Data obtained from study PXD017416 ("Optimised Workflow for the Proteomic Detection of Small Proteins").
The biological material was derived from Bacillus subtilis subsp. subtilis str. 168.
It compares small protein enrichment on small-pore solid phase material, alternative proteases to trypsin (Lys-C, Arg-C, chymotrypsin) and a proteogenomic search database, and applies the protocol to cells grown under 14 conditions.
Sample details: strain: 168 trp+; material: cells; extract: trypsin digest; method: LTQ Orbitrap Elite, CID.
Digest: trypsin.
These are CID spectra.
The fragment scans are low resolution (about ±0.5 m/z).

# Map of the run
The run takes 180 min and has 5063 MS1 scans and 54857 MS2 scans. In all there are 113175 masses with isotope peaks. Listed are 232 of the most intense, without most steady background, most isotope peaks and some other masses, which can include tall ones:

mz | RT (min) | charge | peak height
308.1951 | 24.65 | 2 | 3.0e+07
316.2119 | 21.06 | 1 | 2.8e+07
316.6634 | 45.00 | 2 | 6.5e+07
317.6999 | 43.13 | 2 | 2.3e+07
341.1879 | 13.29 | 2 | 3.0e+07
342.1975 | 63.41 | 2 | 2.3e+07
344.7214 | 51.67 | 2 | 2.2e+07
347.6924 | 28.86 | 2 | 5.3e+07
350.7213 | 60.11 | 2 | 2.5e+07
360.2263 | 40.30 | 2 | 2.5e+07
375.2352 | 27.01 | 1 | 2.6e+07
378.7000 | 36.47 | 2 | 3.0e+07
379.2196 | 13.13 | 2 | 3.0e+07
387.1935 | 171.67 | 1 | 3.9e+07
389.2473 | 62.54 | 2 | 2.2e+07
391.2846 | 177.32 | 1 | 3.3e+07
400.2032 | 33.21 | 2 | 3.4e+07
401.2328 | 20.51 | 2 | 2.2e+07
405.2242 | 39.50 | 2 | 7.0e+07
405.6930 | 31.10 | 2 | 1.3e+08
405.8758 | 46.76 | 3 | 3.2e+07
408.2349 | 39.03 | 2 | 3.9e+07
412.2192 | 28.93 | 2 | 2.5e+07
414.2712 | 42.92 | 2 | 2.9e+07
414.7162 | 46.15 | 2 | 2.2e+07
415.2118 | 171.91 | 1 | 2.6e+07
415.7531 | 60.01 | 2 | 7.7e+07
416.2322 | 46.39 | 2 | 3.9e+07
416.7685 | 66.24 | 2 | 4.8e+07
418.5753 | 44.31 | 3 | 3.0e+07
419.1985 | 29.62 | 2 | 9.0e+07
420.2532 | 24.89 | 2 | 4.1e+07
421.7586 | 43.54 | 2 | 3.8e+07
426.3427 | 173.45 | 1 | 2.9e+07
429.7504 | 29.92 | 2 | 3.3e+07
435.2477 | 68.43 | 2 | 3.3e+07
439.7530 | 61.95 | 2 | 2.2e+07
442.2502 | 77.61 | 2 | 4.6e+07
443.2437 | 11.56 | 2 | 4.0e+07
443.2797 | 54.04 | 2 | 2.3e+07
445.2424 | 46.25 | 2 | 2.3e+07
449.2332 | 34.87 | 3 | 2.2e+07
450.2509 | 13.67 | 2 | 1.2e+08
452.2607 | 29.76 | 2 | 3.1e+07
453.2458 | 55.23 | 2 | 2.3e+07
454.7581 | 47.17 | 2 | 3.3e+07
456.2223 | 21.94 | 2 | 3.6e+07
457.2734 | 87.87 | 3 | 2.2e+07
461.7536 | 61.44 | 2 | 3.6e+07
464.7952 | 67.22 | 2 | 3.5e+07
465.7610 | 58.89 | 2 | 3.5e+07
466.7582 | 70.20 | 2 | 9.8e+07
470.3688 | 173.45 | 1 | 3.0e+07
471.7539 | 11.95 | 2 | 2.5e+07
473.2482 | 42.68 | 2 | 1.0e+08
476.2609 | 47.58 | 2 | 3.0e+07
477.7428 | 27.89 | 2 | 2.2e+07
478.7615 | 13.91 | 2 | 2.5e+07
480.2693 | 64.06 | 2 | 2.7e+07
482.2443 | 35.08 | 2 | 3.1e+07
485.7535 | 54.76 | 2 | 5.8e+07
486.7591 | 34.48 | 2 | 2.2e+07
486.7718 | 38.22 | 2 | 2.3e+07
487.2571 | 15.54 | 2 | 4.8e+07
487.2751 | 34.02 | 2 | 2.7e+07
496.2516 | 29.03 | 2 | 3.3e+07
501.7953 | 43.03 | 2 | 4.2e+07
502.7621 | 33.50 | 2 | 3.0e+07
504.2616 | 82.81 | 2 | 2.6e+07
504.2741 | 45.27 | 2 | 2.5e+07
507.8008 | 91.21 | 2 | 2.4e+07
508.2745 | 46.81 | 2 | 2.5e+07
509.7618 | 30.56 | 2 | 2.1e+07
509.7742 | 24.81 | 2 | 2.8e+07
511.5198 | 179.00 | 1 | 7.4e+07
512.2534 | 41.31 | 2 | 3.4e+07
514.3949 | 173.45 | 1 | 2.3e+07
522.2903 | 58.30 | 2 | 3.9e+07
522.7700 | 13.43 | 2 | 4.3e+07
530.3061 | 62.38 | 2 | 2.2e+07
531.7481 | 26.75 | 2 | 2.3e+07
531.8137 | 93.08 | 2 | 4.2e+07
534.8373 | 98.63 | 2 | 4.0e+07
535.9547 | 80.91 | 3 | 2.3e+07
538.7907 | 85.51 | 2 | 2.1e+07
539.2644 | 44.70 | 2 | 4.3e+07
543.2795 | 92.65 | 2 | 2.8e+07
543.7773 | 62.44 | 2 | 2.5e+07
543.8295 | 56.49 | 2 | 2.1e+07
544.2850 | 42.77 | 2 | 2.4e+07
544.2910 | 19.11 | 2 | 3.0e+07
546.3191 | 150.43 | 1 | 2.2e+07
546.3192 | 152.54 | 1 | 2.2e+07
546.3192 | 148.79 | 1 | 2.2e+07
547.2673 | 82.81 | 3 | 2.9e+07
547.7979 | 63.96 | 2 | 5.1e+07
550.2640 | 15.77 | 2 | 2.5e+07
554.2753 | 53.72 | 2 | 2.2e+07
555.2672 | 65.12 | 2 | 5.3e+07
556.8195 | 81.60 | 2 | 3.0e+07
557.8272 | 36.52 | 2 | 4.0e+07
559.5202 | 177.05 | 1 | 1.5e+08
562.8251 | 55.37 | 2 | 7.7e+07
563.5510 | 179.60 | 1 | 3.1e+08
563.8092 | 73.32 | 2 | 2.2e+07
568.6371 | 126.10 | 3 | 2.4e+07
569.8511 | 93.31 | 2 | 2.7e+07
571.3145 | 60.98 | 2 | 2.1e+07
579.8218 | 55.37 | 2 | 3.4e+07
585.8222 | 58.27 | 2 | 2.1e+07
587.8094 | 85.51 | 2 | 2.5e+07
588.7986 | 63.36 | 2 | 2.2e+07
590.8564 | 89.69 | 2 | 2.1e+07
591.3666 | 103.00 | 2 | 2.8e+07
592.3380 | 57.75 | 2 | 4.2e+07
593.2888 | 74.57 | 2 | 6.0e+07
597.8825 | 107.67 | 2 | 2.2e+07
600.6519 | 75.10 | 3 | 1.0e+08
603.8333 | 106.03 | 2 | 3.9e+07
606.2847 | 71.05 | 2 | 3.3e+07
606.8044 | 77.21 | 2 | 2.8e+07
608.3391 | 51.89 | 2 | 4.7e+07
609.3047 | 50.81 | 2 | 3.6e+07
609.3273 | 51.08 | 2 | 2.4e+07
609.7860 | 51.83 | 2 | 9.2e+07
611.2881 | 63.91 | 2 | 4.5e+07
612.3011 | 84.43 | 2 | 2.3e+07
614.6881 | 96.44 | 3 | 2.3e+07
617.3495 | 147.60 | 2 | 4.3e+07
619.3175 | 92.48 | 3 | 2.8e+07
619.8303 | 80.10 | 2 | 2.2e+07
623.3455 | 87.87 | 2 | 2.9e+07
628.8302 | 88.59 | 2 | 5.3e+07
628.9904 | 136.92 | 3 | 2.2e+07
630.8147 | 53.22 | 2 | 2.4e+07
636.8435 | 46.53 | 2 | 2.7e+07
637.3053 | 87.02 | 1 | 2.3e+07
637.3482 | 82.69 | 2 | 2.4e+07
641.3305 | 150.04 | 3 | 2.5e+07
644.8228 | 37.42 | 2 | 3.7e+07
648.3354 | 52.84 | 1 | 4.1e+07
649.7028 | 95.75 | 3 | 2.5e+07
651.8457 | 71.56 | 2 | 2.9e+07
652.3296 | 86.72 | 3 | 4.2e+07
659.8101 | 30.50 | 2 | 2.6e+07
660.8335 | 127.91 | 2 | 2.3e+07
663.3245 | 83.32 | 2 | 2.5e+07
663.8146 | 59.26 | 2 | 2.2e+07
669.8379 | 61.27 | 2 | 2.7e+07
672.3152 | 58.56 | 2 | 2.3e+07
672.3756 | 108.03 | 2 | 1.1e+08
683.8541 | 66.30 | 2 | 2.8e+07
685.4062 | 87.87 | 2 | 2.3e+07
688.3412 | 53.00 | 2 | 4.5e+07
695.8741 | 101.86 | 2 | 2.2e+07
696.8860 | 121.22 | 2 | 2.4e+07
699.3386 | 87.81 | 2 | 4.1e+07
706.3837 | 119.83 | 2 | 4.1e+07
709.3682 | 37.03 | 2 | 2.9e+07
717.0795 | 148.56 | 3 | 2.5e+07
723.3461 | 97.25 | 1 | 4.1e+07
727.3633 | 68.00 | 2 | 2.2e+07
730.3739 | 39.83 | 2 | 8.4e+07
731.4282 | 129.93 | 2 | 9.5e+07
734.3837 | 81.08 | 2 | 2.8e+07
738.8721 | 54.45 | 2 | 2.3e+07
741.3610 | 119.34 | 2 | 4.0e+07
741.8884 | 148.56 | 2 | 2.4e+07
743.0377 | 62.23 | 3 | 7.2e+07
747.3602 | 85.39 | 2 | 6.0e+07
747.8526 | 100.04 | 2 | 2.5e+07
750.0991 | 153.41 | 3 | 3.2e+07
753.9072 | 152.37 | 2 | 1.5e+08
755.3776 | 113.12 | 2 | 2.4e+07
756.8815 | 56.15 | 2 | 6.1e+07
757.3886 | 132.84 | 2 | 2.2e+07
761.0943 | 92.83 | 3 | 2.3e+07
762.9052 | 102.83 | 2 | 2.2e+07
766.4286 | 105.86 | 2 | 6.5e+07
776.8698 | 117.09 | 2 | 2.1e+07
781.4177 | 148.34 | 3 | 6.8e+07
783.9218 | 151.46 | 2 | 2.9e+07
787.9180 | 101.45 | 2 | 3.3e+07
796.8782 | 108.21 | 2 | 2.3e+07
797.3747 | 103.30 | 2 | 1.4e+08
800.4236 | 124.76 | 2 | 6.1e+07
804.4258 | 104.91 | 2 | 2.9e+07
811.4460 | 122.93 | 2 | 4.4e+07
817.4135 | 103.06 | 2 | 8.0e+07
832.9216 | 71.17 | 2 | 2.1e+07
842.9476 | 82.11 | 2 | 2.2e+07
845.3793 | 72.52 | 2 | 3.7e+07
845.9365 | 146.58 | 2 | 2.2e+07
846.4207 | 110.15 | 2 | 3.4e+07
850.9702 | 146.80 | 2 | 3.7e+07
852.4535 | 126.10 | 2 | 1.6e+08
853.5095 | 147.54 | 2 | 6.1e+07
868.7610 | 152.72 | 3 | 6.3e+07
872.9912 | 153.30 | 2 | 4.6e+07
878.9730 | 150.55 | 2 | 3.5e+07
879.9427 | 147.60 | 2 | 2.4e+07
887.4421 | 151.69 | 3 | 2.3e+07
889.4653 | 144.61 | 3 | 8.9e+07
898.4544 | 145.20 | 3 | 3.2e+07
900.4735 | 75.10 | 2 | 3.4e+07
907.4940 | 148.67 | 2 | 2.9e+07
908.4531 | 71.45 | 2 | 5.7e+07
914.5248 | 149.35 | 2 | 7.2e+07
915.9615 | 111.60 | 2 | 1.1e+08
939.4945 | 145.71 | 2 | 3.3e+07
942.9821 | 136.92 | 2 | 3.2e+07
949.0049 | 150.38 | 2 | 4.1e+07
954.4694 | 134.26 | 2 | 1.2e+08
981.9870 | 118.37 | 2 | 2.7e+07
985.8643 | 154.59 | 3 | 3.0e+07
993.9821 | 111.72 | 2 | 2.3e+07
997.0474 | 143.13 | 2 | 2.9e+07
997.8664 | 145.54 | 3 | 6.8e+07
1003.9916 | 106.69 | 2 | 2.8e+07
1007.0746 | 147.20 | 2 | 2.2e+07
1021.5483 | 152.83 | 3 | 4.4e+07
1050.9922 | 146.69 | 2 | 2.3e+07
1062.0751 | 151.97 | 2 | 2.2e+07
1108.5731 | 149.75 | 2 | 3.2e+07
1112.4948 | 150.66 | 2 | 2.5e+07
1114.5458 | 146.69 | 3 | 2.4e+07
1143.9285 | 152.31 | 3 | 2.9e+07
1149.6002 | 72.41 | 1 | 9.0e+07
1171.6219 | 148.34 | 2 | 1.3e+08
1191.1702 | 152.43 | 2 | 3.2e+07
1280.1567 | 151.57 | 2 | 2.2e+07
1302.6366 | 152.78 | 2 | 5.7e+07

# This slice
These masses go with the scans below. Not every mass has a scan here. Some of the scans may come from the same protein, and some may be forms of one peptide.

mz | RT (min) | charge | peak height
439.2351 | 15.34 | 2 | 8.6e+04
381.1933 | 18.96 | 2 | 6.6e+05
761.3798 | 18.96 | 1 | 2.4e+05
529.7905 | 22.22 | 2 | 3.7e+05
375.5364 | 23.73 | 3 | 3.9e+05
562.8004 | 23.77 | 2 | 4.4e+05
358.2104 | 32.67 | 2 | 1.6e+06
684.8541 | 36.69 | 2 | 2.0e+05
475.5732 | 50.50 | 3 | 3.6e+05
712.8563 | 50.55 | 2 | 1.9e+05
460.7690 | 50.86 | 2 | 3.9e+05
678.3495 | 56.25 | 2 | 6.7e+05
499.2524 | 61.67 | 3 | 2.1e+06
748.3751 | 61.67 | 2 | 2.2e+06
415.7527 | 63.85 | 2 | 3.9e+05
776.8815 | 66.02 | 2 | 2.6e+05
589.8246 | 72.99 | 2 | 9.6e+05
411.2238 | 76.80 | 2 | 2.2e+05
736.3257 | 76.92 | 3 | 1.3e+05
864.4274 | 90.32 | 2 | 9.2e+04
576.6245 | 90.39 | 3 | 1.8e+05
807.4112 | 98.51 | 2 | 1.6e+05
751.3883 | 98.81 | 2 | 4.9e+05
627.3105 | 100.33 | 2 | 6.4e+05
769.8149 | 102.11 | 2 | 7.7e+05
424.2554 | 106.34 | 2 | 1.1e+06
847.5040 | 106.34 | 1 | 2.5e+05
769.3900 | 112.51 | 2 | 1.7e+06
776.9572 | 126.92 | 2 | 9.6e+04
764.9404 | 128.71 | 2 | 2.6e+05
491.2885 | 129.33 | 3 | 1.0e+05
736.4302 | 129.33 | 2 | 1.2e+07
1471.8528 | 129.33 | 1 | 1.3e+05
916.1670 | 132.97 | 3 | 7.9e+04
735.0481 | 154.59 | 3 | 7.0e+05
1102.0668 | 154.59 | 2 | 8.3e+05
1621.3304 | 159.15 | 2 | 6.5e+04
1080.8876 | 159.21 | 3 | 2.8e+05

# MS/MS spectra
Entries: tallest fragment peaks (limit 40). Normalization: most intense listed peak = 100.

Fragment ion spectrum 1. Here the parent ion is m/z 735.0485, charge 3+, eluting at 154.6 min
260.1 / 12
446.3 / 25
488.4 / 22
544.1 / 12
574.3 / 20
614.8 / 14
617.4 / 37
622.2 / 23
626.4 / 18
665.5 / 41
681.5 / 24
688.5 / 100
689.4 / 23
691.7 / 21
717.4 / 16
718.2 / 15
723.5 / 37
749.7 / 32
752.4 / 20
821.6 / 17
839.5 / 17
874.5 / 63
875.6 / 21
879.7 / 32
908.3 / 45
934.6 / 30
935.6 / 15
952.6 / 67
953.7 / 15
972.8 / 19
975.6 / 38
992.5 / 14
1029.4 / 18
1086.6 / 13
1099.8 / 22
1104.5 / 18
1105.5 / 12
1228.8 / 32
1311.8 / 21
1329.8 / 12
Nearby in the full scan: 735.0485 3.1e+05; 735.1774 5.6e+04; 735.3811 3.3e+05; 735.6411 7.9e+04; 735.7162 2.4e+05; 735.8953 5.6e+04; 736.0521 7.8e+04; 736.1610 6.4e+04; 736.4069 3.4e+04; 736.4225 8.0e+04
Ion assignments: y6 = 688.5 | b9 = 952.6 | y7 = 874.5 | b16^2 = 908.3 | b12^2 = 665.5 | y8 = 975.6 | y10-H2O^2 = 617.4 | b13-H2O^2 = 749.7 | b15^2 = 879.7 | b11 = 1228.8 | b9-H2O = 934.6 | y4 = 446.3 | b6 = 681.5 | y6 iso1 = 689.4 | b10 = 1099.8 | y8^2 = 488.4 | y7 iso1 = 875.6 | b12-H2O = 1311.8 | y5 = 574.3 | b7 = 752.4 | b17^2 = 972.8 | y9 = 1104.5 | y10^2 = 626.4 | b18^2 = 1029.4 | b8 = 839.5 | b8-H2O = 821.6 | b9-H2O iso1 = 935.6 | b9 iso1 = 953.7 | b11^2 = 614.8 | y9-H2O = 1086.6 | y9 iso1 = 1105.5 | b12 = 1329.8 | y2 = 260.1
Sequence: LPLDEIASIFETWNQGELK 0.99

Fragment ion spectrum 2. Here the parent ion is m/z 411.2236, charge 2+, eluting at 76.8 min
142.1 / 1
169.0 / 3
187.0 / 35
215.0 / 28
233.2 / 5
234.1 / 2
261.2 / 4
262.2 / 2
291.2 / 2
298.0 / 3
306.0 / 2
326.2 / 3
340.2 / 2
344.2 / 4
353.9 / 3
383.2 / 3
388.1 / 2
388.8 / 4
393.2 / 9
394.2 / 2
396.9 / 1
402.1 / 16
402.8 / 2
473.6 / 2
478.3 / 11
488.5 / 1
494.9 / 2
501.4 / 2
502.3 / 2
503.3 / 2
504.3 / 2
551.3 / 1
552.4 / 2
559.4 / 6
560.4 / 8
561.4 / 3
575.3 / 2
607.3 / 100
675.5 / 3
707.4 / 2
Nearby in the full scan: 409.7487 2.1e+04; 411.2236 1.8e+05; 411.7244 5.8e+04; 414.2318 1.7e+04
Ion assignments: y5 = 607.3 | a2 = 187.0 | b2 = 215.0 | parent-H2O^2 = 402.1 | y4 = 478.3 | b3 = 344.2 | b6 = 675.5 | b3-H2O = 326.2 | y6^2 = 353.9
Sequence: DVEAFLK 0.90

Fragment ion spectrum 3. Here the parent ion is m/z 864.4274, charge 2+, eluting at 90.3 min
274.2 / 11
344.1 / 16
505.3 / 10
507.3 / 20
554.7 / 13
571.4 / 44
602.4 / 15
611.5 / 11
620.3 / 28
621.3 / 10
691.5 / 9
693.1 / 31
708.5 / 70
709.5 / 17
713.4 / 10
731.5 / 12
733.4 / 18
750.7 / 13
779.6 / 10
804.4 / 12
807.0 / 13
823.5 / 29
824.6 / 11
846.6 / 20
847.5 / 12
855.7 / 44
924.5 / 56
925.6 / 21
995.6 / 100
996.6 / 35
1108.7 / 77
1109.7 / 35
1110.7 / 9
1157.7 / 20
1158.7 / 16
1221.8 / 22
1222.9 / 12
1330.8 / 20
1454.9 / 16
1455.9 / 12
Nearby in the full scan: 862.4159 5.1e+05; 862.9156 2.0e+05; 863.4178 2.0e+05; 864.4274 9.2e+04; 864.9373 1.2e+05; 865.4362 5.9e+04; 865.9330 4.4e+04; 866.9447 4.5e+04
Ion assignments: y9 = 995.6 | y10 = 1108.7 | y6 = 708.5 | y8 = 924.5 | parent-H2O^2 = 855.7 | y5 = 571.4 | y10 iso1 = 1109.7 | y9 iso1 = 996.6 | y12^2 = 693.1 | y7 = 823.5 | b5 = 620.3 | y11 = 1221.8 | y8 iso1 = 925.6 | b4 = 507.3 | b10 = 1157.7 | b6 = 733.4 | y6 iso1 = 709.5 | b10 iso1 = 1158.7 | b3 = 344.1 | b13 = 1454.9 | b5-H2O or y11-H2O^2 = 602.4 | y14^2 = 807.0 | y13^2 = 750.7 | b13 iso1 = 1455.9 | b7 = 804.4 | y11 iso1 = 1222.9 | y11^2 = 611.5 | y7 iso1 = 824.6 | y2 = 274.2 | b5 iso1 = 621.3 | y6-NH3 = 691.5
Sequence: DLDYIIATDHPAEVR 0.90

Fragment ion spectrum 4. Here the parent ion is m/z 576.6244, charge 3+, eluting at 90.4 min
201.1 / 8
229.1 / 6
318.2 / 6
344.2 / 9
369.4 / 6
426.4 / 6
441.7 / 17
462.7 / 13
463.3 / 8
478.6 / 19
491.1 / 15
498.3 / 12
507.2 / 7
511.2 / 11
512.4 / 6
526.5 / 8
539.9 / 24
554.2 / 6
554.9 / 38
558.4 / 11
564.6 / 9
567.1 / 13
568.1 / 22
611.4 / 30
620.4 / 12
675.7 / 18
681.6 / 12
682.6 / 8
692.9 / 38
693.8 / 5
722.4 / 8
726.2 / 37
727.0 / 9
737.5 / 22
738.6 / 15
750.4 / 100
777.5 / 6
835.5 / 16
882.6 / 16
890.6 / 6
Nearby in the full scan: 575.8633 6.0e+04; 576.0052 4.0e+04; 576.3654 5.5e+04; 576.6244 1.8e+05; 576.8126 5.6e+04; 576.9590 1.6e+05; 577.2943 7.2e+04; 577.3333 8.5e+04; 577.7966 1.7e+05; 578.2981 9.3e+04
The same neutral mass as scan 3, at another charge and at about the same time. The peaks in common include scan 3's b3, b4, b5, y11^2, y12^2 and y13^2.
Ion assignments: y13^2 = 750.4 | y12^2 = 692.9 | y10^2 = 554.9 | y11^2 = 611.4 | y8^2 or y12^3 = 462.7 | b5 = 620.4 | y9^2 = 498.3 | b9^2 = 511.2 | b3 = 344.2 | a2 = 201.1 | b4 = 507.2 | b2 = 229.1 | b14^2 = 777.5
Sequence: DLDYIIATDHPAEVR 0.99

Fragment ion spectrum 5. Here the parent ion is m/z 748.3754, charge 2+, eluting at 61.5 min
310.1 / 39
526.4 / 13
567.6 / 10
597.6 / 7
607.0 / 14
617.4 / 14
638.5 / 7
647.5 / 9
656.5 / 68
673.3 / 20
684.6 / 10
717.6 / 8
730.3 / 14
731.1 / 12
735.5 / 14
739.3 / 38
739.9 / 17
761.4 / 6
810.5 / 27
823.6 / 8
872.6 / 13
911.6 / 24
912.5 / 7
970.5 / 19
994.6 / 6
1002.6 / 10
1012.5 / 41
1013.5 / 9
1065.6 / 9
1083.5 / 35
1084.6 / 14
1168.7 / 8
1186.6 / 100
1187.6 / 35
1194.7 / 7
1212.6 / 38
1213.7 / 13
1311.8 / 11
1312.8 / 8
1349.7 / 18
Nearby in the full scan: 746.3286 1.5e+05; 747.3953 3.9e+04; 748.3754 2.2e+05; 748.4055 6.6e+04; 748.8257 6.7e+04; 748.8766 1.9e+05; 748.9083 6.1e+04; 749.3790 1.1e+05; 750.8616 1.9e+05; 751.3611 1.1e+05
Ion assignments: b11 = 1186.6 | y11^2 = 656.5 | y8 = 1012.5 | y2 = 310.1 | parent-H2O^2 = 739.3 | y10 = 1212.6 | y9 = 1083.5 | b11 iso1 = 1187.6 | y6 = 810.5 | y7 = 911.6 | y5 = 673.3 | b9 = 970.5 | b12 = 1349.7 | y10^2 = 607.0 | y9 iso1 = 1084.6 | y4 = 526.4 | y10 iso1 = 1213.7 | y11 = 1311.8 | y8 iso1 = 1013.5 | y11-H2O^2 = 647.5 | y9-H2O = 1065.6 | b11-H2O = 1168.7 | b8 = 823.6 | y11 iso1 = 1312.8 | y10-H2O = 1194.7 | y7 iso1 = 912.5 | y8-H2O = 994.6
Sequence: AIVEATTHFTDYK 0.99

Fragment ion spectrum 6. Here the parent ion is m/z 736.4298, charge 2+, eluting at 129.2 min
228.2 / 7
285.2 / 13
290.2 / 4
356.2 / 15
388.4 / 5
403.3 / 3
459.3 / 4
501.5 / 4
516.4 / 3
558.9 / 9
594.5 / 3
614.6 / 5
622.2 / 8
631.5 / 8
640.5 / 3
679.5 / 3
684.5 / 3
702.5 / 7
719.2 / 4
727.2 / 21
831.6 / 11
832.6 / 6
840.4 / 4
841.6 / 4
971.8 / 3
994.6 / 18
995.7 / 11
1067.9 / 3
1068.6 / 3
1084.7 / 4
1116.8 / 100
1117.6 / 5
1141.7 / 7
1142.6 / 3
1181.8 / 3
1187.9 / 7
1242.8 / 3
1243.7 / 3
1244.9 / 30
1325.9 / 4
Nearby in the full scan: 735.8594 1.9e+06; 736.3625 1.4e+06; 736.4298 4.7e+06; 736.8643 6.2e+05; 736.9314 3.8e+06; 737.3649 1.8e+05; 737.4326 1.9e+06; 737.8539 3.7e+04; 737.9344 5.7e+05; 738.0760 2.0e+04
Ion assignments: y9 = 1116.8 | y11 = 1244.9 | b4 = 356.2 | b3 = 285.2 | y9^2 = 558.9 | b2 = 228.2 | y10 = 1187.9 | y9 iso1 = 1117.6 | y5 = 614.6 | y3 = 388.4 | y4 = 501.5 | b8-NH3 = 841.6 | b8-H2O = 840.4 | b12 = 1325.9 | b10 = 1084.7 | b9 = 971.8 | y12^2 = 679.5 | y10^2 = 594.5
Sequence: NLGAPYELLLQIK 0.99

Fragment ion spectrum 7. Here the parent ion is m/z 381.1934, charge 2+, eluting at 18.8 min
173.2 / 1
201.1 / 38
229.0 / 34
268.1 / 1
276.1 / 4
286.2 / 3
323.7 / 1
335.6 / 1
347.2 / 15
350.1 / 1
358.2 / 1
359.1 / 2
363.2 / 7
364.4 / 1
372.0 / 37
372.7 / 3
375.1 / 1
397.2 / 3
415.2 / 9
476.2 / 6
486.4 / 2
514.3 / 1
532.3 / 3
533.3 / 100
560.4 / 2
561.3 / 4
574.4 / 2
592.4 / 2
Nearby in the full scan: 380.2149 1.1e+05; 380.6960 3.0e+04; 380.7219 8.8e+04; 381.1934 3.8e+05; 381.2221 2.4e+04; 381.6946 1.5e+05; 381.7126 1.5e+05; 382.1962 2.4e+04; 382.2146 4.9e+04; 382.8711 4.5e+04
Ion assignments: y5 = 533.3 | a2 = 201.1 | parent-H2O^2 = 372.0 | b2 = 229.0 | y3 = 347.2 | b4 = 415.2 | y4 = 476.2 | y2 = 276.1 | b3 = 286.2 | b4-H2O = 397.2 | b5 = 486.4
Sequence: DLGEATR 0.99

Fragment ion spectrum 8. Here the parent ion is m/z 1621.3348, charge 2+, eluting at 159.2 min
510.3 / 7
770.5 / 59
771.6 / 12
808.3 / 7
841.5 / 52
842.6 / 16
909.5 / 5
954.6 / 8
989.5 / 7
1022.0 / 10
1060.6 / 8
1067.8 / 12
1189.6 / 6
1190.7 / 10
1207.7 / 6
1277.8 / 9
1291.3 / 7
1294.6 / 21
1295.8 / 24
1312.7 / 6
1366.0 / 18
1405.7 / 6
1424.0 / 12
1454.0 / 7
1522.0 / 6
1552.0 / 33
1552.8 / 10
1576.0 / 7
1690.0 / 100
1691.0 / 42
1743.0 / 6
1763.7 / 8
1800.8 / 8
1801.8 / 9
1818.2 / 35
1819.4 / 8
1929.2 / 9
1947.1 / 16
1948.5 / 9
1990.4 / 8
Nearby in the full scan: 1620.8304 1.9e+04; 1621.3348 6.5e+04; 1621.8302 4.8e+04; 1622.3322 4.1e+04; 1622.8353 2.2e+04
Ion assignments: y15 = 1690.0 | y6 = 770.5 | y7 = 841.5 | y15 iso1 = 1691.0 | y16 = 1818.2 | b14 = 1552.0 | b12 or y11 = 1294.6 | y12 = 1366.0 | y17 or b18 = 1947.1 | y6 iso1 = 771.6 | y9 = 1067.8 | b13 = 1424.0 | b14 iso1 = 1552.8 | b11-NH3 = 1190.7 | b12-NH3 or y11-NH3 = 1277.8 | b18-H2O or y17-H2O = 1929.2 | b10 = 1060.6 | y8 = 954.6 | y23^2 = 1291.3 | y14-NH3 = 1576.0 | b9 = 989.5 | y4 = 510.3 | b11 = 1207.7 | b13-H2O = 1405.7 | b11-H2O = 1189.6 | y16^2 = 909.5
Sequence: ADFLNVISEAFSEQPNLANLLIAPYFTDK with an M+1 precursor 0.99

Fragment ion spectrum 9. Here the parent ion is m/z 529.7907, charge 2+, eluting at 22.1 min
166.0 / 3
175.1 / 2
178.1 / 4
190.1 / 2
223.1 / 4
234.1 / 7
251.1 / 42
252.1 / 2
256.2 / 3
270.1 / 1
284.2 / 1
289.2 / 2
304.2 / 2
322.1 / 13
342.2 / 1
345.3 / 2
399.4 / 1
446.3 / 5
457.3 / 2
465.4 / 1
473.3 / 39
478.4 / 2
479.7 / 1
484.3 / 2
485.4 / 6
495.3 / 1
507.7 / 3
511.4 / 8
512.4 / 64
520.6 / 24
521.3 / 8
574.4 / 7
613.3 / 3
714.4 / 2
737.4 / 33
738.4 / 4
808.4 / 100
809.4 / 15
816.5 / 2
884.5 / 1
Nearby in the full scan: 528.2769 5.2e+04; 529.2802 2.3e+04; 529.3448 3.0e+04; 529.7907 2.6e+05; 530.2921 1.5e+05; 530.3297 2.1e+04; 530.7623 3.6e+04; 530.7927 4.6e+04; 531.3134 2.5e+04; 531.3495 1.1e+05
Ion assignments: y7 = 808.4 | b2 = 251.1 | y8^2 = 473.3 | y6 = 737.4 | parent-H2O^2 = 520.6 | y7 iso1 = 809.4 | b3 = 322.1 | y5 = 574.4 | b4 = 485.4 | y4 = 446.3 | a2 = 223.1 | y6 iso1 = 738.4 | b5 = 613.3 | a4 = 457.3 | y3 = 345.3 | y1 = 175.1 | b8 = 884.5
Sequence: LHAYQTGLR 0.99

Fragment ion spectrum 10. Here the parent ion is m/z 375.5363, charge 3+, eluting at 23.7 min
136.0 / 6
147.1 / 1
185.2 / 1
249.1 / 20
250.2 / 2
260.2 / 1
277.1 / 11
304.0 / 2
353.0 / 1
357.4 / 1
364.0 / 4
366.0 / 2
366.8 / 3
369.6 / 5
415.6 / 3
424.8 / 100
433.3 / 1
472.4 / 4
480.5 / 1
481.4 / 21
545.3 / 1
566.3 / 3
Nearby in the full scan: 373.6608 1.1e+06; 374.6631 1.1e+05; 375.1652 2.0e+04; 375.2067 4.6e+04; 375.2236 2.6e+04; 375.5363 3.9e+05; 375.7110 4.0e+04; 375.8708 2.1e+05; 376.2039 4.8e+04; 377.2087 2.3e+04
Ion assignments: y7^2 = 424.8 | y8^2 = 481.4 | a2 = 249.1 | b2 = 277.1 | parent-H2O^3 = 369.6 | y8-H2O^2 = 472.4 | b3 = 364.0 | y7-H2O^2 = 415.6
Sequence: YLSSLKEER 0.99

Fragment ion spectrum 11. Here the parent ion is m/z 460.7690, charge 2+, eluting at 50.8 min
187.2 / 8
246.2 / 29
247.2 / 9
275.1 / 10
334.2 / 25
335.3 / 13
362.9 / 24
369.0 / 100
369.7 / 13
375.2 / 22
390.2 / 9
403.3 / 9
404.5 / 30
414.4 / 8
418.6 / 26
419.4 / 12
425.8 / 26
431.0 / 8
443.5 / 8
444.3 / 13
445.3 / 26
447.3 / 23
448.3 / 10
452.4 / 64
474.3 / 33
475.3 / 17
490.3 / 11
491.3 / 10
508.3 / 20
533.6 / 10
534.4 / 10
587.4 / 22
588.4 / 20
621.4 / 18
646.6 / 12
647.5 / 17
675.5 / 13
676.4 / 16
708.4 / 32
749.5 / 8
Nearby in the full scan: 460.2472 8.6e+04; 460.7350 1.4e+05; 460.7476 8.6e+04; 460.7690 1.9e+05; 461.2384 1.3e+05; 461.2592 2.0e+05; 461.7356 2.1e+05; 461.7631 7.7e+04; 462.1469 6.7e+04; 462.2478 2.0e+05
Ion assignments: y4 = 474.3 | y2 = 246.2 | b3 = 334.2 | y6^2 = 362.9 | b4 = 447.3 | y3 = 375.2 | y5 = 587.4 | b6 = 675.5
Sequence: (+26)-IGHIVEAR 0.75

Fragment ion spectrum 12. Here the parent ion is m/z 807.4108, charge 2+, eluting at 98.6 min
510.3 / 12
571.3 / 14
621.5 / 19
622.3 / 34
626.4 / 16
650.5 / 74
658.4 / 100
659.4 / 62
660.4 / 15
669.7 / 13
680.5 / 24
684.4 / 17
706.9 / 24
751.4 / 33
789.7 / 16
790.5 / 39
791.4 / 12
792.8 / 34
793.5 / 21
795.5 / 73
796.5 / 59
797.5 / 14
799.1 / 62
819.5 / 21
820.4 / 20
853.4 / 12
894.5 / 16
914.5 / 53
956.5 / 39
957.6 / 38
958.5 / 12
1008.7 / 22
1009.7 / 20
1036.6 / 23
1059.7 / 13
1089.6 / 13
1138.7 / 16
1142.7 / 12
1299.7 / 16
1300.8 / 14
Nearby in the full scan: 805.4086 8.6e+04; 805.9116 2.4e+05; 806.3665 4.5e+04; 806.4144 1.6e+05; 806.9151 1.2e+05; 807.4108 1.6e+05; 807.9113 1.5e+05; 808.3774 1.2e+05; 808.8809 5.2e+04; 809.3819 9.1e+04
Ion assignments: -
Sequence: no reliable match

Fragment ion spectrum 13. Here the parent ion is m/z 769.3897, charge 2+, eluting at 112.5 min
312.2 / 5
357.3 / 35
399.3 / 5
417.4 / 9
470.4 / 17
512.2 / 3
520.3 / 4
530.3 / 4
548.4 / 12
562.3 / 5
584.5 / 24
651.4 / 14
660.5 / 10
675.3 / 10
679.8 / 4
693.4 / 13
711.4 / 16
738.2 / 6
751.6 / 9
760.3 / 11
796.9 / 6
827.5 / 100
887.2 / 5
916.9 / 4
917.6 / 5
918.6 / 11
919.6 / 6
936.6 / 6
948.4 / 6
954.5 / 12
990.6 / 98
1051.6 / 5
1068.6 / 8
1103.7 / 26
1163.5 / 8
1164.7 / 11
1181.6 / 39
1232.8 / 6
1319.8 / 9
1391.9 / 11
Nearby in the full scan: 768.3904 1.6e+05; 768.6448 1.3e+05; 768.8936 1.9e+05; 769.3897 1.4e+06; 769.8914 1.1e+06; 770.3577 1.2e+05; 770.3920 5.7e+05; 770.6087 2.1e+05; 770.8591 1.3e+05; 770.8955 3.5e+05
Ion assignments: y7 = 827.5 | y8 = 990.6 | b10 = 1181.6 | y3 = 357.3 | y9 = 1103.7 | y5 = 584.5 | y4 = 470.4 | b6 = 711.4 | y11-H2O^2 = 651.4 | b6-H2O = 693.4 | b8 = 954.5 | b5 = 548.4 | parent-H2O^2 = 760.3 | b10-NH3 = 1164.7 | b12 = 1391.9 | y11^2 = 660.5 | y11 = 1319.8 | b4-H2O = 417.4 | b9 = 1068.6 | b10-H2O = 1163.5 | b8-H2O = 936.6 | y10 = 1232.8 | b9-NH3 = 1051.6 | b5-H2O = 530.3 | a5 = 520.3
Sequence: MSSELYGWNLPLK 0.99

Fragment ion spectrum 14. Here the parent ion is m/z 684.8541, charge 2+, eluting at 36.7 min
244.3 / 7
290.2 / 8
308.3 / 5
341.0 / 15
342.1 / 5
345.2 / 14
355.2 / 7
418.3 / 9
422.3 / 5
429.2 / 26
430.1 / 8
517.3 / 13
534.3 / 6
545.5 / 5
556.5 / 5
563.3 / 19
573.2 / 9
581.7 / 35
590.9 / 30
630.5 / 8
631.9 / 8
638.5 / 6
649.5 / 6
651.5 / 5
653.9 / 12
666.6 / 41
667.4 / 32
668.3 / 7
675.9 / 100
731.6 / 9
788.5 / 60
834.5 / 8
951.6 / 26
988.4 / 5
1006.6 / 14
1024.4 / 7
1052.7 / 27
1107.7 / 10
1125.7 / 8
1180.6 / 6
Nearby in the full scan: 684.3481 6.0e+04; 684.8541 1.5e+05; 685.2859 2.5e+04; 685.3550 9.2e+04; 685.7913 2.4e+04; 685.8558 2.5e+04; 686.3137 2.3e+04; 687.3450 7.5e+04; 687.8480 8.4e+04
Ion assignments: parent-H2O^2 = 675.9 | y8 = 788.5 | y11^2 = 590.9 | y10 = 1052.7 | y9 = 951.6 | b5-H2O = 563.3 | y3 = 345.2 | b10-H2O = 1006.6 | y5 = 517.3 | b11-H2O = 1107.7 | b4 = 418.3 | y7 = 731.6 | b11 = 1125.7 | y6 = 630.5 | b8-H2O = 834.5 | b10 = 1024.4 | y2 = 244.3 | b6 = 638.5 | y11 = 1180.6
Sequence: TSQTYGTITATPK 0.99

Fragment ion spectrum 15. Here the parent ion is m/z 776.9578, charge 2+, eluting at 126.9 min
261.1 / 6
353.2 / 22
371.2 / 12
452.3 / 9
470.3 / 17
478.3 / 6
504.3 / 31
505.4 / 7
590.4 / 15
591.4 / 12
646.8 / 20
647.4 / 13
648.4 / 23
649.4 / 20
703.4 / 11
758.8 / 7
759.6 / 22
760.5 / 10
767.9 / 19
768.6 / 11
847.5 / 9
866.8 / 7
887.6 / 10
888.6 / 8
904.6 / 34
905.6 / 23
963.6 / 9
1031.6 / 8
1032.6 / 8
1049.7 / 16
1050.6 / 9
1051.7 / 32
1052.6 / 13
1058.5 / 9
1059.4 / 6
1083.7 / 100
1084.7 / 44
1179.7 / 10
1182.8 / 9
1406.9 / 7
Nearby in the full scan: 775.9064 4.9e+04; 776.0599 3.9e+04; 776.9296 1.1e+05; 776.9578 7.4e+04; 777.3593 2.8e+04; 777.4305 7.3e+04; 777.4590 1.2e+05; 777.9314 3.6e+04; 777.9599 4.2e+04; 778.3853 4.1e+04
Ion assignments: y10 = 1083.7 | y10 iso1 = 1084.7 | b6-H2O = 648.4 | b3-H2O = 353.2 | parent-H2O^2 = 767.9 | b4 = 470.3 | y5 = 590.4 | b3 = 371.2 | y6 = 703.4 | y8 = 887.6 | b9 = 963.6 | b10 = 1050.6 | y11 = 1182.8 | b4-H2O = 452.3 | y13-NH3 = 1406.9
Sequence: ELQVPVIALSQLSR 0.90

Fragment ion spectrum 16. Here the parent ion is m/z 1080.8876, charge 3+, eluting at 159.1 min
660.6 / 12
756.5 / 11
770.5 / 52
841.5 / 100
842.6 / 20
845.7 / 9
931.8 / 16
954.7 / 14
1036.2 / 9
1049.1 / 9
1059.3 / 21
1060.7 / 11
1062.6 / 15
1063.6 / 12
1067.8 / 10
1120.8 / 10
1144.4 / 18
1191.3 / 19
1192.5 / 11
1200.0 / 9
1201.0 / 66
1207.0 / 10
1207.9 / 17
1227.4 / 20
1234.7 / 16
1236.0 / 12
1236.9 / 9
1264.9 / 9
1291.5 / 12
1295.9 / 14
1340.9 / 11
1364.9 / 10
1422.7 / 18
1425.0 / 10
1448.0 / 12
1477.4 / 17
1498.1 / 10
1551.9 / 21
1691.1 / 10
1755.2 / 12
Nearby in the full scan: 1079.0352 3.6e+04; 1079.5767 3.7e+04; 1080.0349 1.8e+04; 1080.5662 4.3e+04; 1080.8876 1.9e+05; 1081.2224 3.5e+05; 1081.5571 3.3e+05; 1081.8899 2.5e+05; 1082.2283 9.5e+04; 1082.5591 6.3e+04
Ion assignments: y7 = 841.5 | b22^2 = 1201.0 | y6 = 770.5 | b14 = 1551.9 | b23-H2O^2 = 1227.4 | y21^2 = 1191.3 | b21^2 = 1144.4 | b11 = 1207.9 | y22^2 = 1234.7 | y8 = 954.7 | b6 = 660.6 | y23^2 = 1291.5 | b7-NH3 = 756.5 | b10 = 1060.7 | y24^2 = 1340.9 | y9 = 1067.8 | y15^2 = 845.7
Sequence: ADFLNVISEAFSEQPNLANLLIAPYFTDK 0.90

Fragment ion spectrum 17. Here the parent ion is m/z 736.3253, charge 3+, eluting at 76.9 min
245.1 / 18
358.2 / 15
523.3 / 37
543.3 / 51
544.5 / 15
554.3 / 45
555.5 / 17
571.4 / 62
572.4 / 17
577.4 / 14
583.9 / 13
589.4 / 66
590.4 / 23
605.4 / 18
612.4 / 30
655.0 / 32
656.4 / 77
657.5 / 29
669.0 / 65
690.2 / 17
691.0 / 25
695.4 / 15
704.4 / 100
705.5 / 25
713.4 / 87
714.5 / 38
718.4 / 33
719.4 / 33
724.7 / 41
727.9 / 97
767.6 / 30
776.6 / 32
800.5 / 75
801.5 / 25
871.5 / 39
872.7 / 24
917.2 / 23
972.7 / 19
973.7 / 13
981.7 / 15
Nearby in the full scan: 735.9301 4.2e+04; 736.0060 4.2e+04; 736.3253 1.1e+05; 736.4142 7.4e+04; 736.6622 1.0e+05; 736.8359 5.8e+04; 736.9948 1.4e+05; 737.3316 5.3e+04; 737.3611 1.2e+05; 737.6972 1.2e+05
Ion assignments: b12^2 = 704.4 | y7 = 713.4 | y6 = 656.4 | y8 = 800.5 | b11^2 = 669.0 | y9 = 871.5 | y7 iso1 = 714.5 | b14^2 = 776.6 | b10^2 = 612.4 | b14-H2O^2 = 767.6 | y6 iso1 = 657.5 | y8 iso1 = 801.5 | y9 iso1 = 872.7 | b17^2 = 917.2 | b18-H2O^2 = 972.7 | y7-H2O or b12-H2O^2 = 695.4 | b18^2 = 981.7 | y3-NH3 = 358.2 | b9^2 = 583.9
Sequence: C(cam)PYHGDC(cam)FEGLASGPAIEAR 0.90

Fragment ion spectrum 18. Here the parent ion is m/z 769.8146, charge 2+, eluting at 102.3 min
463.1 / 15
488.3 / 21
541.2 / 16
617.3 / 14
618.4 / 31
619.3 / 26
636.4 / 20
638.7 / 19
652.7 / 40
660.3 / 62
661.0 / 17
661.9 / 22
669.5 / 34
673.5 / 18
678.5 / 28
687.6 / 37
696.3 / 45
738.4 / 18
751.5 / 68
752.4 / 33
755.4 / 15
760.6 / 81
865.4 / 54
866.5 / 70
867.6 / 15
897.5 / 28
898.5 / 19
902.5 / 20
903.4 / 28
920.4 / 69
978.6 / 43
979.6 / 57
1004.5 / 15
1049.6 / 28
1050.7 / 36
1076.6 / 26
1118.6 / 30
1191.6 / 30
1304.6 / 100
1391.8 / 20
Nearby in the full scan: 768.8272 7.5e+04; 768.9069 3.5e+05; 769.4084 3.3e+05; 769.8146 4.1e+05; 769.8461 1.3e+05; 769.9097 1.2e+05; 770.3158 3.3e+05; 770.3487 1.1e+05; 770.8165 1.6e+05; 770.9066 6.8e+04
Ion assignments: b11 = 1304.6 | parent-H2O^2 = 760.6 | y7 = 920.4 | b12^2 = 696.3 | b10 = 1118.6 | y10 = 1191.6 | b8 = 903.4 | y9 = 1076.6 | y11^2 = 661.9 | y7-H2O = 902.5 | y5 = 636.4 | a7 = 738.4 | b4 = 463.1 | b9 = 1004.5 | y6-H2O = 755.4
Sequence: TDMDGVFHTNWSE 0.99

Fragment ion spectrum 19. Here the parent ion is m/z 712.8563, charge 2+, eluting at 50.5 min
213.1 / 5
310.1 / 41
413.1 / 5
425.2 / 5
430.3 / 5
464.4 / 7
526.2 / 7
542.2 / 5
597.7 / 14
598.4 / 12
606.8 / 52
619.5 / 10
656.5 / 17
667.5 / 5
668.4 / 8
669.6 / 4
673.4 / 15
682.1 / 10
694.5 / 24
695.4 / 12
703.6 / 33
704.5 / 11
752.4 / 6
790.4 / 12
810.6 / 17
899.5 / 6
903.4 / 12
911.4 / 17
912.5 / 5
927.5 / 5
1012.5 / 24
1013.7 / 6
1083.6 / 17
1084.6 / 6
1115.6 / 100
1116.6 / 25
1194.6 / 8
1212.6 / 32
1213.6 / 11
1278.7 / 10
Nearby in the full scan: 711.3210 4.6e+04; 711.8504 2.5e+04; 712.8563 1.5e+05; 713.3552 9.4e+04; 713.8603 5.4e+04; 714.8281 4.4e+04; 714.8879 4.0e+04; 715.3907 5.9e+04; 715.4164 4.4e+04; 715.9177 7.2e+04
Against scan 5, the neutral mass is about 71.04 Da lighter. The peaks in common include that scan's y5, y6, y7, y8, y9, y10, y10^2 and y11^2. Moved by the same mass: that scan's b8 to 752.4 (b7 here), b9 to 899.5 (b8 here), b11 to 1115.6 (b10 here), b12 to 1278.7 (b11 here).
Ion assignments: b10 = 1115.6 | y10^2 = 606.8 | y2 = 310.1 | parent-H2O^2 = 703.6 | y10 = 1212.6 | b10 iso1 = 1116.6 | y8 = 1012.5 | y6 = 810.6 | y7 = 911.4 | y9 = 1083.6 | y11^2 = 656.5 | y5 = 673.4 | y10 iso1 = 1213.6 | b11 = 1278.7 | y10-H2O = 1194.6 | y4 = 526.2 | b8 = 899.5 | y8 iso1 = 1013.7 | b7 = 752.4 | y9 iso1 = 1084.6 | y9^2 = 542.2 | b2 = 213.1 | y3 = 425.2 | y7 iso1 = 912.5
Sequence: IVEATTHFTDYK 0.99

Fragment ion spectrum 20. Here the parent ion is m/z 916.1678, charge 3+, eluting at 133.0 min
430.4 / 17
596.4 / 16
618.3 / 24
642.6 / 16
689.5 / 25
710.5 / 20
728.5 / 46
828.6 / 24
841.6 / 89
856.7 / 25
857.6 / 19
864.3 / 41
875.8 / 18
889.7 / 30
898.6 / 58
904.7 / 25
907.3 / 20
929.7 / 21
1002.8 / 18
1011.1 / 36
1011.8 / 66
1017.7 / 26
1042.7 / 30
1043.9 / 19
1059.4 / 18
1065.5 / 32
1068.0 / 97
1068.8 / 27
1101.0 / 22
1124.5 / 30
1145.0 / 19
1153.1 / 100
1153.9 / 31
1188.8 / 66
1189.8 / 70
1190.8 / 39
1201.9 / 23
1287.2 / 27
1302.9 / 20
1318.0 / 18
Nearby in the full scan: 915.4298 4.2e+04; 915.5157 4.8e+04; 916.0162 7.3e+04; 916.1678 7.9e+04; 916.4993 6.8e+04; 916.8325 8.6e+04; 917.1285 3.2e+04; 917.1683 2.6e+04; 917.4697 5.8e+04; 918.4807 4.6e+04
Ion assignments: y23^2 = 1153.1 | y21^2 = 1068.0 | y20^2 = 1011.1 | b22^2 = 1065.5 | y22^2 = 1124.5 | y9 = 889.7 | b27^2 = 1287.2 | y10 = 1017.7 | y7 = 689.5 | b18-H2O^2 or a10 = 856.7 | y12 = 1201.9 | b23^2 = 1101.0 | b19^2 = 929.7 | y17^2 = 875.8
Sequence: LGSNAGIIGTLVLAHQALQAEAASGEVR 0.90

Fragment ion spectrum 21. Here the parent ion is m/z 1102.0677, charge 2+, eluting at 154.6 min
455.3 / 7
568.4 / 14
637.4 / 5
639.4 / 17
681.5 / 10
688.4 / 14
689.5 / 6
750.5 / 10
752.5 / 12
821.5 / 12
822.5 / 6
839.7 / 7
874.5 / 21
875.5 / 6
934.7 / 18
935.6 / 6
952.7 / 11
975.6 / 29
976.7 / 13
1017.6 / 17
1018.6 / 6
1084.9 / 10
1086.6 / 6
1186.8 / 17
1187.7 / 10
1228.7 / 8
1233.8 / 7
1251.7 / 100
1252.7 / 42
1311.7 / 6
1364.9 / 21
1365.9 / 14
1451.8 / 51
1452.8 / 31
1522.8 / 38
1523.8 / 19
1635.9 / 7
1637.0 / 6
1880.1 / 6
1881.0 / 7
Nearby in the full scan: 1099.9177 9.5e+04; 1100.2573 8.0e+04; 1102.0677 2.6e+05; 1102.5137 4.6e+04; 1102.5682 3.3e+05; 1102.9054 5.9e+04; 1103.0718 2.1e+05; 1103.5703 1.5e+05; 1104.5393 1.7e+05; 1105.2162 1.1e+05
The same neutral mass as scan 1, in a different charge state and at about the same time. Recurring here: that scan's b6, b7, b8, b9, b11, y6, y7 and y8.
Ion assignments: y10 = 1251.7 | y12 = 1451.8 | y10 iso1 = 1252.7 | y13 = 1522.8 | y12 iso1 = 1452.8 | y8 = 975.6 | y7 = 874.5 | y11 = 1364.9 | y13 iso1 = 1523.8 | b9-H2O = 934.7 | y6 = 688.4 | b5 = 568.4 | y11 iso1 = 1365.9 | y8 iso1 = 976.7 | b7 = 752.5 | b8-H2O = 821.5 | b9 = 952.7 | b6 = 681.5 | b11 = 1228.7 | y14 = 1635.9 | b8 = 839.7 | y16 iso1 = 1881.0 | y10-H2O = 1233.8 | y16 = 1880.1 | y14 iso1 = 1637.0 | b9-H2O iso1 = 935.6 | y6 iso1 = 689.5 | y7 iso1 = 875.5 | y9-H2O = 1086.6 | b12-H2O = 1311.7
Sequence: LPLDEIASIFETWNQGELK 0.99

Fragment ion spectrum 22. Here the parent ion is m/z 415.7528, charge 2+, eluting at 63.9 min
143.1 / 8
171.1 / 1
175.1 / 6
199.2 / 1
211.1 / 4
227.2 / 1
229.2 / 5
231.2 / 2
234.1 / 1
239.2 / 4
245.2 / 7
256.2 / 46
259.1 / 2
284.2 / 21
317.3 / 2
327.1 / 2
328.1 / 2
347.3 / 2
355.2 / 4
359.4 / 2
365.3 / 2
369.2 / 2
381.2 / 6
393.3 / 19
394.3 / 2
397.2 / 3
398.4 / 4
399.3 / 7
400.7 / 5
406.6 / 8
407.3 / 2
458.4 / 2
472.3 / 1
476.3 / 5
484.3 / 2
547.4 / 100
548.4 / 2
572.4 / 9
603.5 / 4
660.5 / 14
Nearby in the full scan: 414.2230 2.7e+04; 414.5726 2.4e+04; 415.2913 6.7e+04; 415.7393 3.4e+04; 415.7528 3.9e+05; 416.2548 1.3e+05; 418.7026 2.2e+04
Ion assignments: y5 = 547.4 | a2 = 256.2 | b2 = 284.2 | y6 = 660.5 | a1 = 143.1 | parent-H2O^2 = 406.6 | y4 = 476.3 | b3 = 355.2 | y5 iso1 = 548.4 | b4 = 484.3
Sequence: (cam)-LIAELSK 0.85

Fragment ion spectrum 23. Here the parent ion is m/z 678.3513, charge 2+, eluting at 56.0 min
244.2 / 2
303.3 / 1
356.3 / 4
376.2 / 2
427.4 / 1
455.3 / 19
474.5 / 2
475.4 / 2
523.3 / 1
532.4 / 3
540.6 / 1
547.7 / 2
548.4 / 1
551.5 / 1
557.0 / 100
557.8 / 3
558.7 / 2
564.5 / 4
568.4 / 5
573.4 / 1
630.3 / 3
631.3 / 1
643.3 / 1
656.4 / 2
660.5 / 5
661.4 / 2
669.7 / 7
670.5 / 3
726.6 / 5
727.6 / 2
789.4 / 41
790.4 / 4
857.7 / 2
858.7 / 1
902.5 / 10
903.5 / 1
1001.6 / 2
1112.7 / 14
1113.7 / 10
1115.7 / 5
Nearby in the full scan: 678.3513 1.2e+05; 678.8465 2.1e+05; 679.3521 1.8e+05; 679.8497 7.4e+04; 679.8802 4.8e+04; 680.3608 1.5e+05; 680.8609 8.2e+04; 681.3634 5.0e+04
Ion assignments: -
Sequence: unassigned

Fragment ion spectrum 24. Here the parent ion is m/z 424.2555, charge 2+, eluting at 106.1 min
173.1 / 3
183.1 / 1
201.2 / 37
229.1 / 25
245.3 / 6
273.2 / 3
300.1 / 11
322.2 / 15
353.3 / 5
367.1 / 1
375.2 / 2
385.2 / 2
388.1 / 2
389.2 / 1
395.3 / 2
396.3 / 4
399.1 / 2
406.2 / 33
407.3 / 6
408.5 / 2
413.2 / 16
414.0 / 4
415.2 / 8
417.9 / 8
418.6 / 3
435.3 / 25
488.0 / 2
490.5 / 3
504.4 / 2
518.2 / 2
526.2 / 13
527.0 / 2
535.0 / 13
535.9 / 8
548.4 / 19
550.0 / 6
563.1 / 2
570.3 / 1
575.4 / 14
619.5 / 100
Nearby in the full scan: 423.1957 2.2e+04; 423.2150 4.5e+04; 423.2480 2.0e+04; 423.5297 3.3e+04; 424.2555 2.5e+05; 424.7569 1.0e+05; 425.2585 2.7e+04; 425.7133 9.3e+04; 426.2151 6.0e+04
Ion assignments: y5 = 619.5 | a2 = 201.2 | y3 = 435.3 | b2 = 229.1 | y4 = 548.4 | b4 = 413.2 | y2 = 322.2 | b5 = 526.2 | b3 = 300.1 | parent-H2O^2 = 415.2 | b4 iso1 = 414.0
Sequence: DIALIFR 0.99

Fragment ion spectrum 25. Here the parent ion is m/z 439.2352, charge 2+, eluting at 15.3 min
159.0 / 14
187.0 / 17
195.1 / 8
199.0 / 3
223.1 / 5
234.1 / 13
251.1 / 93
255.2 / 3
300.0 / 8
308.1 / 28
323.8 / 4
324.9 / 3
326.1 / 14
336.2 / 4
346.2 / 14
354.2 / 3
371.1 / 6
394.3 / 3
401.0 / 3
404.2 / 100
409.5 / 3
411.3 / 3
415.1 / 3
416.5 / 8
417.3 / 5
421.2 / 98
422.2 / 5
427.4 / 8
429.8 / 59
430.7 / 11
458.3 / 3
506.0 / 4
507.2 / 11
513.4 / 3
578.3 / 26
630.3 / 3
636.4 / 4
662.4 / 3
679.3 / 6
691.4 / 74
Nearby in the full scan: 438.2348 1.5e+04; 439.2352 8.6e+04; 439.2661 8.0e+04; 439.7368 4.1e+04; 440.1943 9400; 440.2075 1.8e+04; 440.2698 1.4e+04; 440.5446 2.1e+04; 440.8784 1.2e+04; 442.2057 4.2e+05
Ion assignments: y7 = 691.4 | parent-H2O^2 = 429.8 | y6 = 578.3 | b2 = 187.0 | a2 = 159.0 | y7^2 or y3-NH3 = 346.2 | y5 = 507.2 | b3 = 300.0 | b4 = 371.1 | b7 = 630.3 | b5 = 458.3
Sequence: SVIASGDTK 0.98

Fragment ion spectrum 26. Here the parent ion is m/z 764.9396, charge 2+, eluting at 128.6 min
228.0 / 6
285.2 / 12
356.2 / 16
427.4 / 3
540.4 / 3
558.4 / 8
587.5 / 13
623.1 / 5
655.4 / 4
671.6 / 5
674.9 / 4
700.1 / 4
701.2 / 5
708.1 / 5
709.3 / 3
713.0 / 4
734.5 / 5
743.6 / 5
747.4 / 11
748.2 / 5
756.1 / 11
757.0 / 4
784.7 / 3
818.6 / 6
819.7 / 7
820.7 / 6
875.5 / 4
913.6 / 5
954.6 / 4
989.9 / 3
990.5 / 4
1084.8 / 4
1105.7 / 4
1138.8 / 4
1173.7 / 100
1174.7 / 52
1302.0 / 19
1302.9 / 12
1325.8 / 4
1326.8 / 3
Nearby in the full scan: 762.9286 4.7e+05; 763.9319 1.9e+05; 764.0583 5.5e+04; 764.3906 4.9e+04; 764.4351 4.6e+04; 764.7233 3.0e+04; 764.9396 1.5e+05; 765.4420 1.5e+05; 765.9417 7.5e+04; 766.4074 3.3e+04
Ion assignments: -
Sequence: no confident match

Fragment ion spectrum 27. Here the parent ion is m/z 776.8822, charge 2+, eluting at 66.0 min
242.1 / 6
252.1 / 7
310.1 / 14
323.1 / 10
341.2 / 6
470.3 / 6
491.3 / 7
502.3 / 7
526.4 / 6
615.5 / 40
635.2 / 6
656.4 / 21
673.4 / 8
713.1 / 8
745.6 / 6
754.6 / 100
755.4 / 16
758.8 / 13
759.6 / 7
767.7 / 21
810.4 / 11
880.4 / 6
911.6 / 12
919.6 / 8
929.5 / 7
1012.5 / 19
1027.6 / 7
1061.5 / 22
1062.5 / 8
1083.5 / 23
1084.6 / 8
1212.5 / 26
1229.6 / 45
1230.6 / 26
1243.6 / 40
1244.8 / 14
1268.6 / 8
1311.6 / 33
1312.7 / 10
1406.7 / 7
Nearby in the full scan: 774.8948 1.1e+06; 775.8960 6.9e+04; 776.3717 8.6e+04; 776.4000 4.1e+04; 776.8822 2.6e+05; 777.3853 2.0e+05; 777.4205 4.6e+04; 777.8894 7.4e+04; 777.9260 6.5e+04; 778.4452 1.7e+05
Relative to scan 5, the neutral mass is about 57.01 Da heavier. The peaks in common include scan 5's y5, y6, y7, y8, y9, y10, y11 and y11^2. Moved by the same mass: scan 5's b8 to 880.4, b9 to 1027.6, b11 to 1243.6.
Ion assignments: b11 = 1243.6 | y11 = 1311.6 | y10 = 1212.5 | y9 = 1083.5 | parent-H2O^2 = 767.7 | y11^2 = 656.4 | y8 = 1012.5 | y2 = 310.1 | b11 iso1 = 1244.8 | y7 = 911.6 | y6 = 810.4 | y11 iso1 = 1312.7 | b3-H2O = 323.1 | y5 = 673.4 | y9 iso1 = 1084.6 | y12^2 = 713.1 | b9 = 1027.6 | y4 = 526.4 | b3 = 341.2 | b2 = 242.1 | b8 = 880.4 | b4 = 470.3
Sequence: (cam)-AIVEATTHFTDYK 0.80

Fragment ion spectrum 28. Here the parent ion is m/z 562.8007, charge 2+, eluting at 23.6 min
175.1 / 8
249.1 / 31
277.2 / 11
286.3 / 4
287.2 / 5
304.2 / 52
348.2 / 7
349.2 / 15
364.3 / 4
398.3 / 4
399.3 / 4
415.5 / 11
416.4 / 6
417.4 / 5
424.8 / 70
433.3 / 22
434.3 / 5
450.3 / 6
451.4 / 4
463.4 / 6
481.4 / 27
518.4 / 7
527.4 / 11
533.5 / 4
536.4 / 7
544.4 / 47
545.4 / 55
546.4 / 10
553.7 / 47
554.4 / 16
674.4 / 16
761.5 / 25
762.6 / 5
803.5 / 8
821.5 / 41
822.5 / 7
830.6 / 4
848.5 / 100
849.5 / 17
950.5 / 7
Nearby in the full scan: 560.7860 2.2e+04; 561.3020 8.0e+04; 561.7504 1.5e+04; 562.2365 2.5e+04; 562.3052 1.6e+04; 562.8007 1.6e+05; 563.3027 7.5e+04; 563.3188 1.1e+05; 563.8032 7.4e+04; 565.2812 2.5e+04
Same neutral mass as scan 10, at another charge and at about the same time. Shared peaks include that scan's b2, b3, y7^2 and y8^2.
Ion assignments: y7 = 848.5 | y7^2 = 424.8 | y2 = 304.2 | parent-H2O^2 = 553.7 | b7 = 821.5 | a2 = 249.1 | y8^2 = 481.4 | y6 = 761.5 | y3 = 433.3 | y7 iso1 = 849.5 | y5 = 674.4 | b2 = 277.2 | y1 = 175.1 | b7-H2O = 803.5 | b8 = 950.5 | a5 = 536.4 | b7 iso1 = 822.5 | y6 iso1 = 762.6 | y2-NH3 = 287.2 | y2-H2O = 286.3 | b3 = 364.3 | y7-H2O = 830.6
Sequence: YLSSLKEER 0.99

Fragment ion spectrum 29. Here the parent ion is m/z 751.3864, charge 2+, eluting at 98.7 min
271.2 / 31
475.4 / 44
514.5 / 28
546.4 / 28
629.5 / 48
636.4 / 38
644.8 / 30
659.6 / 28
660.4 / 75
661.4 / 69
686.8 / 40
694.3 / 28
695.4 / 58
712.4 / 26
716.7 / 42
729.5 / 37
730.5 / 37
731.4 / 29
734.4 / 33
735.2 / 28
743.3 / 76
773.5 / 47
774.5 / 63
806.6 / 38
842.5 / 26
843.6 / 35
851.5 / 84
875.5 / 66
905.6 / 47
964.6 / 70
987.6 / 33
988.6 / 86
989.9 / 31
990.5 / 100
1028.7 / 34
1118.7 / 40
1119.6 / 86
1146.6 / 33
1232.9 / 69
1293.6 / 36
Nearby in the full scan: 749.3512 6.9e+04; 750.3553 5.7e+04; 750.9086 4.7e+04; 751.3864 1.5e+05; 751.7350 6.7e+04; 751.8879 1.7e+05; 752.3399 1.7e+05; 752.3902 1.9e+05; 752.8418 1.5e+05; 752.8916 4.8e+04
Ion assignments: y6 = 660.4 | y7 = 773.5 | y4 = 475.4 | y10 = 1118.7 | b7 = 729.5 | y9 = 987.6 | b3 = 271.2 | y5 = 546.4 | y13^2 = 694.3 | b8 = 842.5 | b7-NH3 = 712.4
Sequence: (cam)-GGVIMDVINAEQAK 0.40; or GGVIM(cam)DVINAEQAK 0.05
The fragments leave the site open.

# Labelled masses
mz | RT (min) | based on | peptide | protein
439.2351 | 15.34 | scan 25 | SVIASGDTK | polX
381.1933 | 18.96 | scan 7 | DLGEATR | pdxS
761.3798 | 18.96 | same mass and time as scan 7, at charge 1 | DLGEATR | pdxS
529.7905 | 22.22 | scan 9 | LHAYQTGLR | gntZ
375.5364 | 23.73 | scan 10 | YLSSLKEER | gntZ
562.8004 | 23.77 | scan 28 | YLSSLKEER | gntZ
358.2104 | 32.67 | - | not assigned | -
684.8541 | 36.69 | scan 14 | TSQTYGTITATPK | gmuE
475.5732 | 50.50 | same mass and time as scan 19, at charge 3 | IVEATTHFTDYK | pdxS
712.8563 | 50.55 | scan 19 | IVEATTHFTDYK | pdxS
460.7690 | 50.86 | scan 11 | (+26)-IGHIVEAR (uncertain) | pdxS, if the peptide is right
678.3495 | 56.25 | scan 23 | not assigned | -
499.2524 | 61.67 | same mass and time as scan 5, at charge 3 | AIVEATTHFTDYK | pdxS
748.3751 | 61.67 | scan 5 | AIVEATTHFTDYK | pdxS
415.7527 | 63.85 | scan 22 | (cam)-LIAELSK | pdxS
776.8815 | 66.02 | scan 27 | (cam)-AIVEATTHFTDYK (uncertain) | pdxS, if the peptide is right
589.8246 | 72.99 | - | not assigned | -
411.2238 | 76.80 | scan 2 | DVEAFLK | polX
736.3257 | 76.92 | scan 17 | C(cam)PYHGDC(cam)FEGLASGPAIEAR | gmuE
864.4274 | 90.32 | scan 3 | DLDYIIATDHPAEVR | polX
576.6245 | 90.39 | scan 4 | DLDYIIATDHPAEVR | polX
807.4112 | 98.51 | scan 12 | not assigned | -
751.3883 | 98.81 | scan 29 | (cam)-GGVIMDVINAEQAK (only a guess) | pdxS, if the peptide is right
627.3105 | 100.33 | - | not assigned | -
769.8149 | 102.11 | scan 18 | TDMDGVFHTNWSE | gntZ
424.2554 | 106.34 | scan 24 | DIALIFR | gntZ
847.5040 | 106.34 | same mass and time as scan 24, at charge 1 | DIALIFR | gntZ
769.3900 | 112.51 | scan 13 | MSSELYGWNLPLK | gntZ
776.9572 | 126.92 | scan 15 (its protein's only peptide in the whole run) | ELQVPVIALSQLSR | dnaC (rests on one peptide)
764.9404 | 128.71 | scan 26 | not assigned | -
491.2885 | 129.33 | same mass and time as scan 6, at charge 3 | NLGAPYELLLQIK | pdxS
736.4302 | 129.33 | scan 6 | NLGAPYELLLQIK | pdxS
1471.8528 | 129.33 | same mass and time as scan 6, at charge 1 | NLGAPYELLLQIK | pdxS
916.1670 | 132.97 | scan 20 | LGSNAGIIGTLVLAHQALQAEAASGEVR | gmuE
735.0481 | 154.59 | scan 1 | LPLDEIASIFETWNQGELK | gntZ
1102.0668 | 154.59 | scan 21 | LPLDEIASIFETWNQGELK | gntZ
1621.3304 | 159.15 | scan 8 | ADFLNVISEAFSEQPNLANLLIAPYFTDK with an M+1 precursor | gntZ
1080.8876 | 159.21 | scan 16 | ADFLNVISEAFSEQPNLANLLIAPYFTDK | gntZ

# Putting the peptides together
- Scans 1, 8, 9, 10, 13, 16, 18, 21, 24 and 28: 7 peptides of 6-phosphogluconate dehydrogenase, NAD(+)-dependent, decarboxylating (gntZ, P12013). These scans cover residues 208-226, 287-295, 342-361, 368-405 and 456-468 of its 468 residues.
- Scans 2, 3, 4 and 25: 3 peptides of DNA polymerase/3'-5' exonuclease PolX (polX, P94544). These scans cover residues 193-207, 218-226 and 561-567 of its 570 residues.
- Scans 5, 6, 7, 19 and 22: 5 peptides of Pyridoxal 5'-phosphate synthase subunit PdxS (pdxS, P37527). These scans cover residues 131-137, 188-200 and 250-269 of its 294 residues. Scans 11, 27 and 29 may belong here too.
- Scans 14, 17 and 20: 3 peptides of Putative fructokinase (gmuE, O05510). These scans cover residues 66-78, 168-187 and 271-298 of its 299 residues.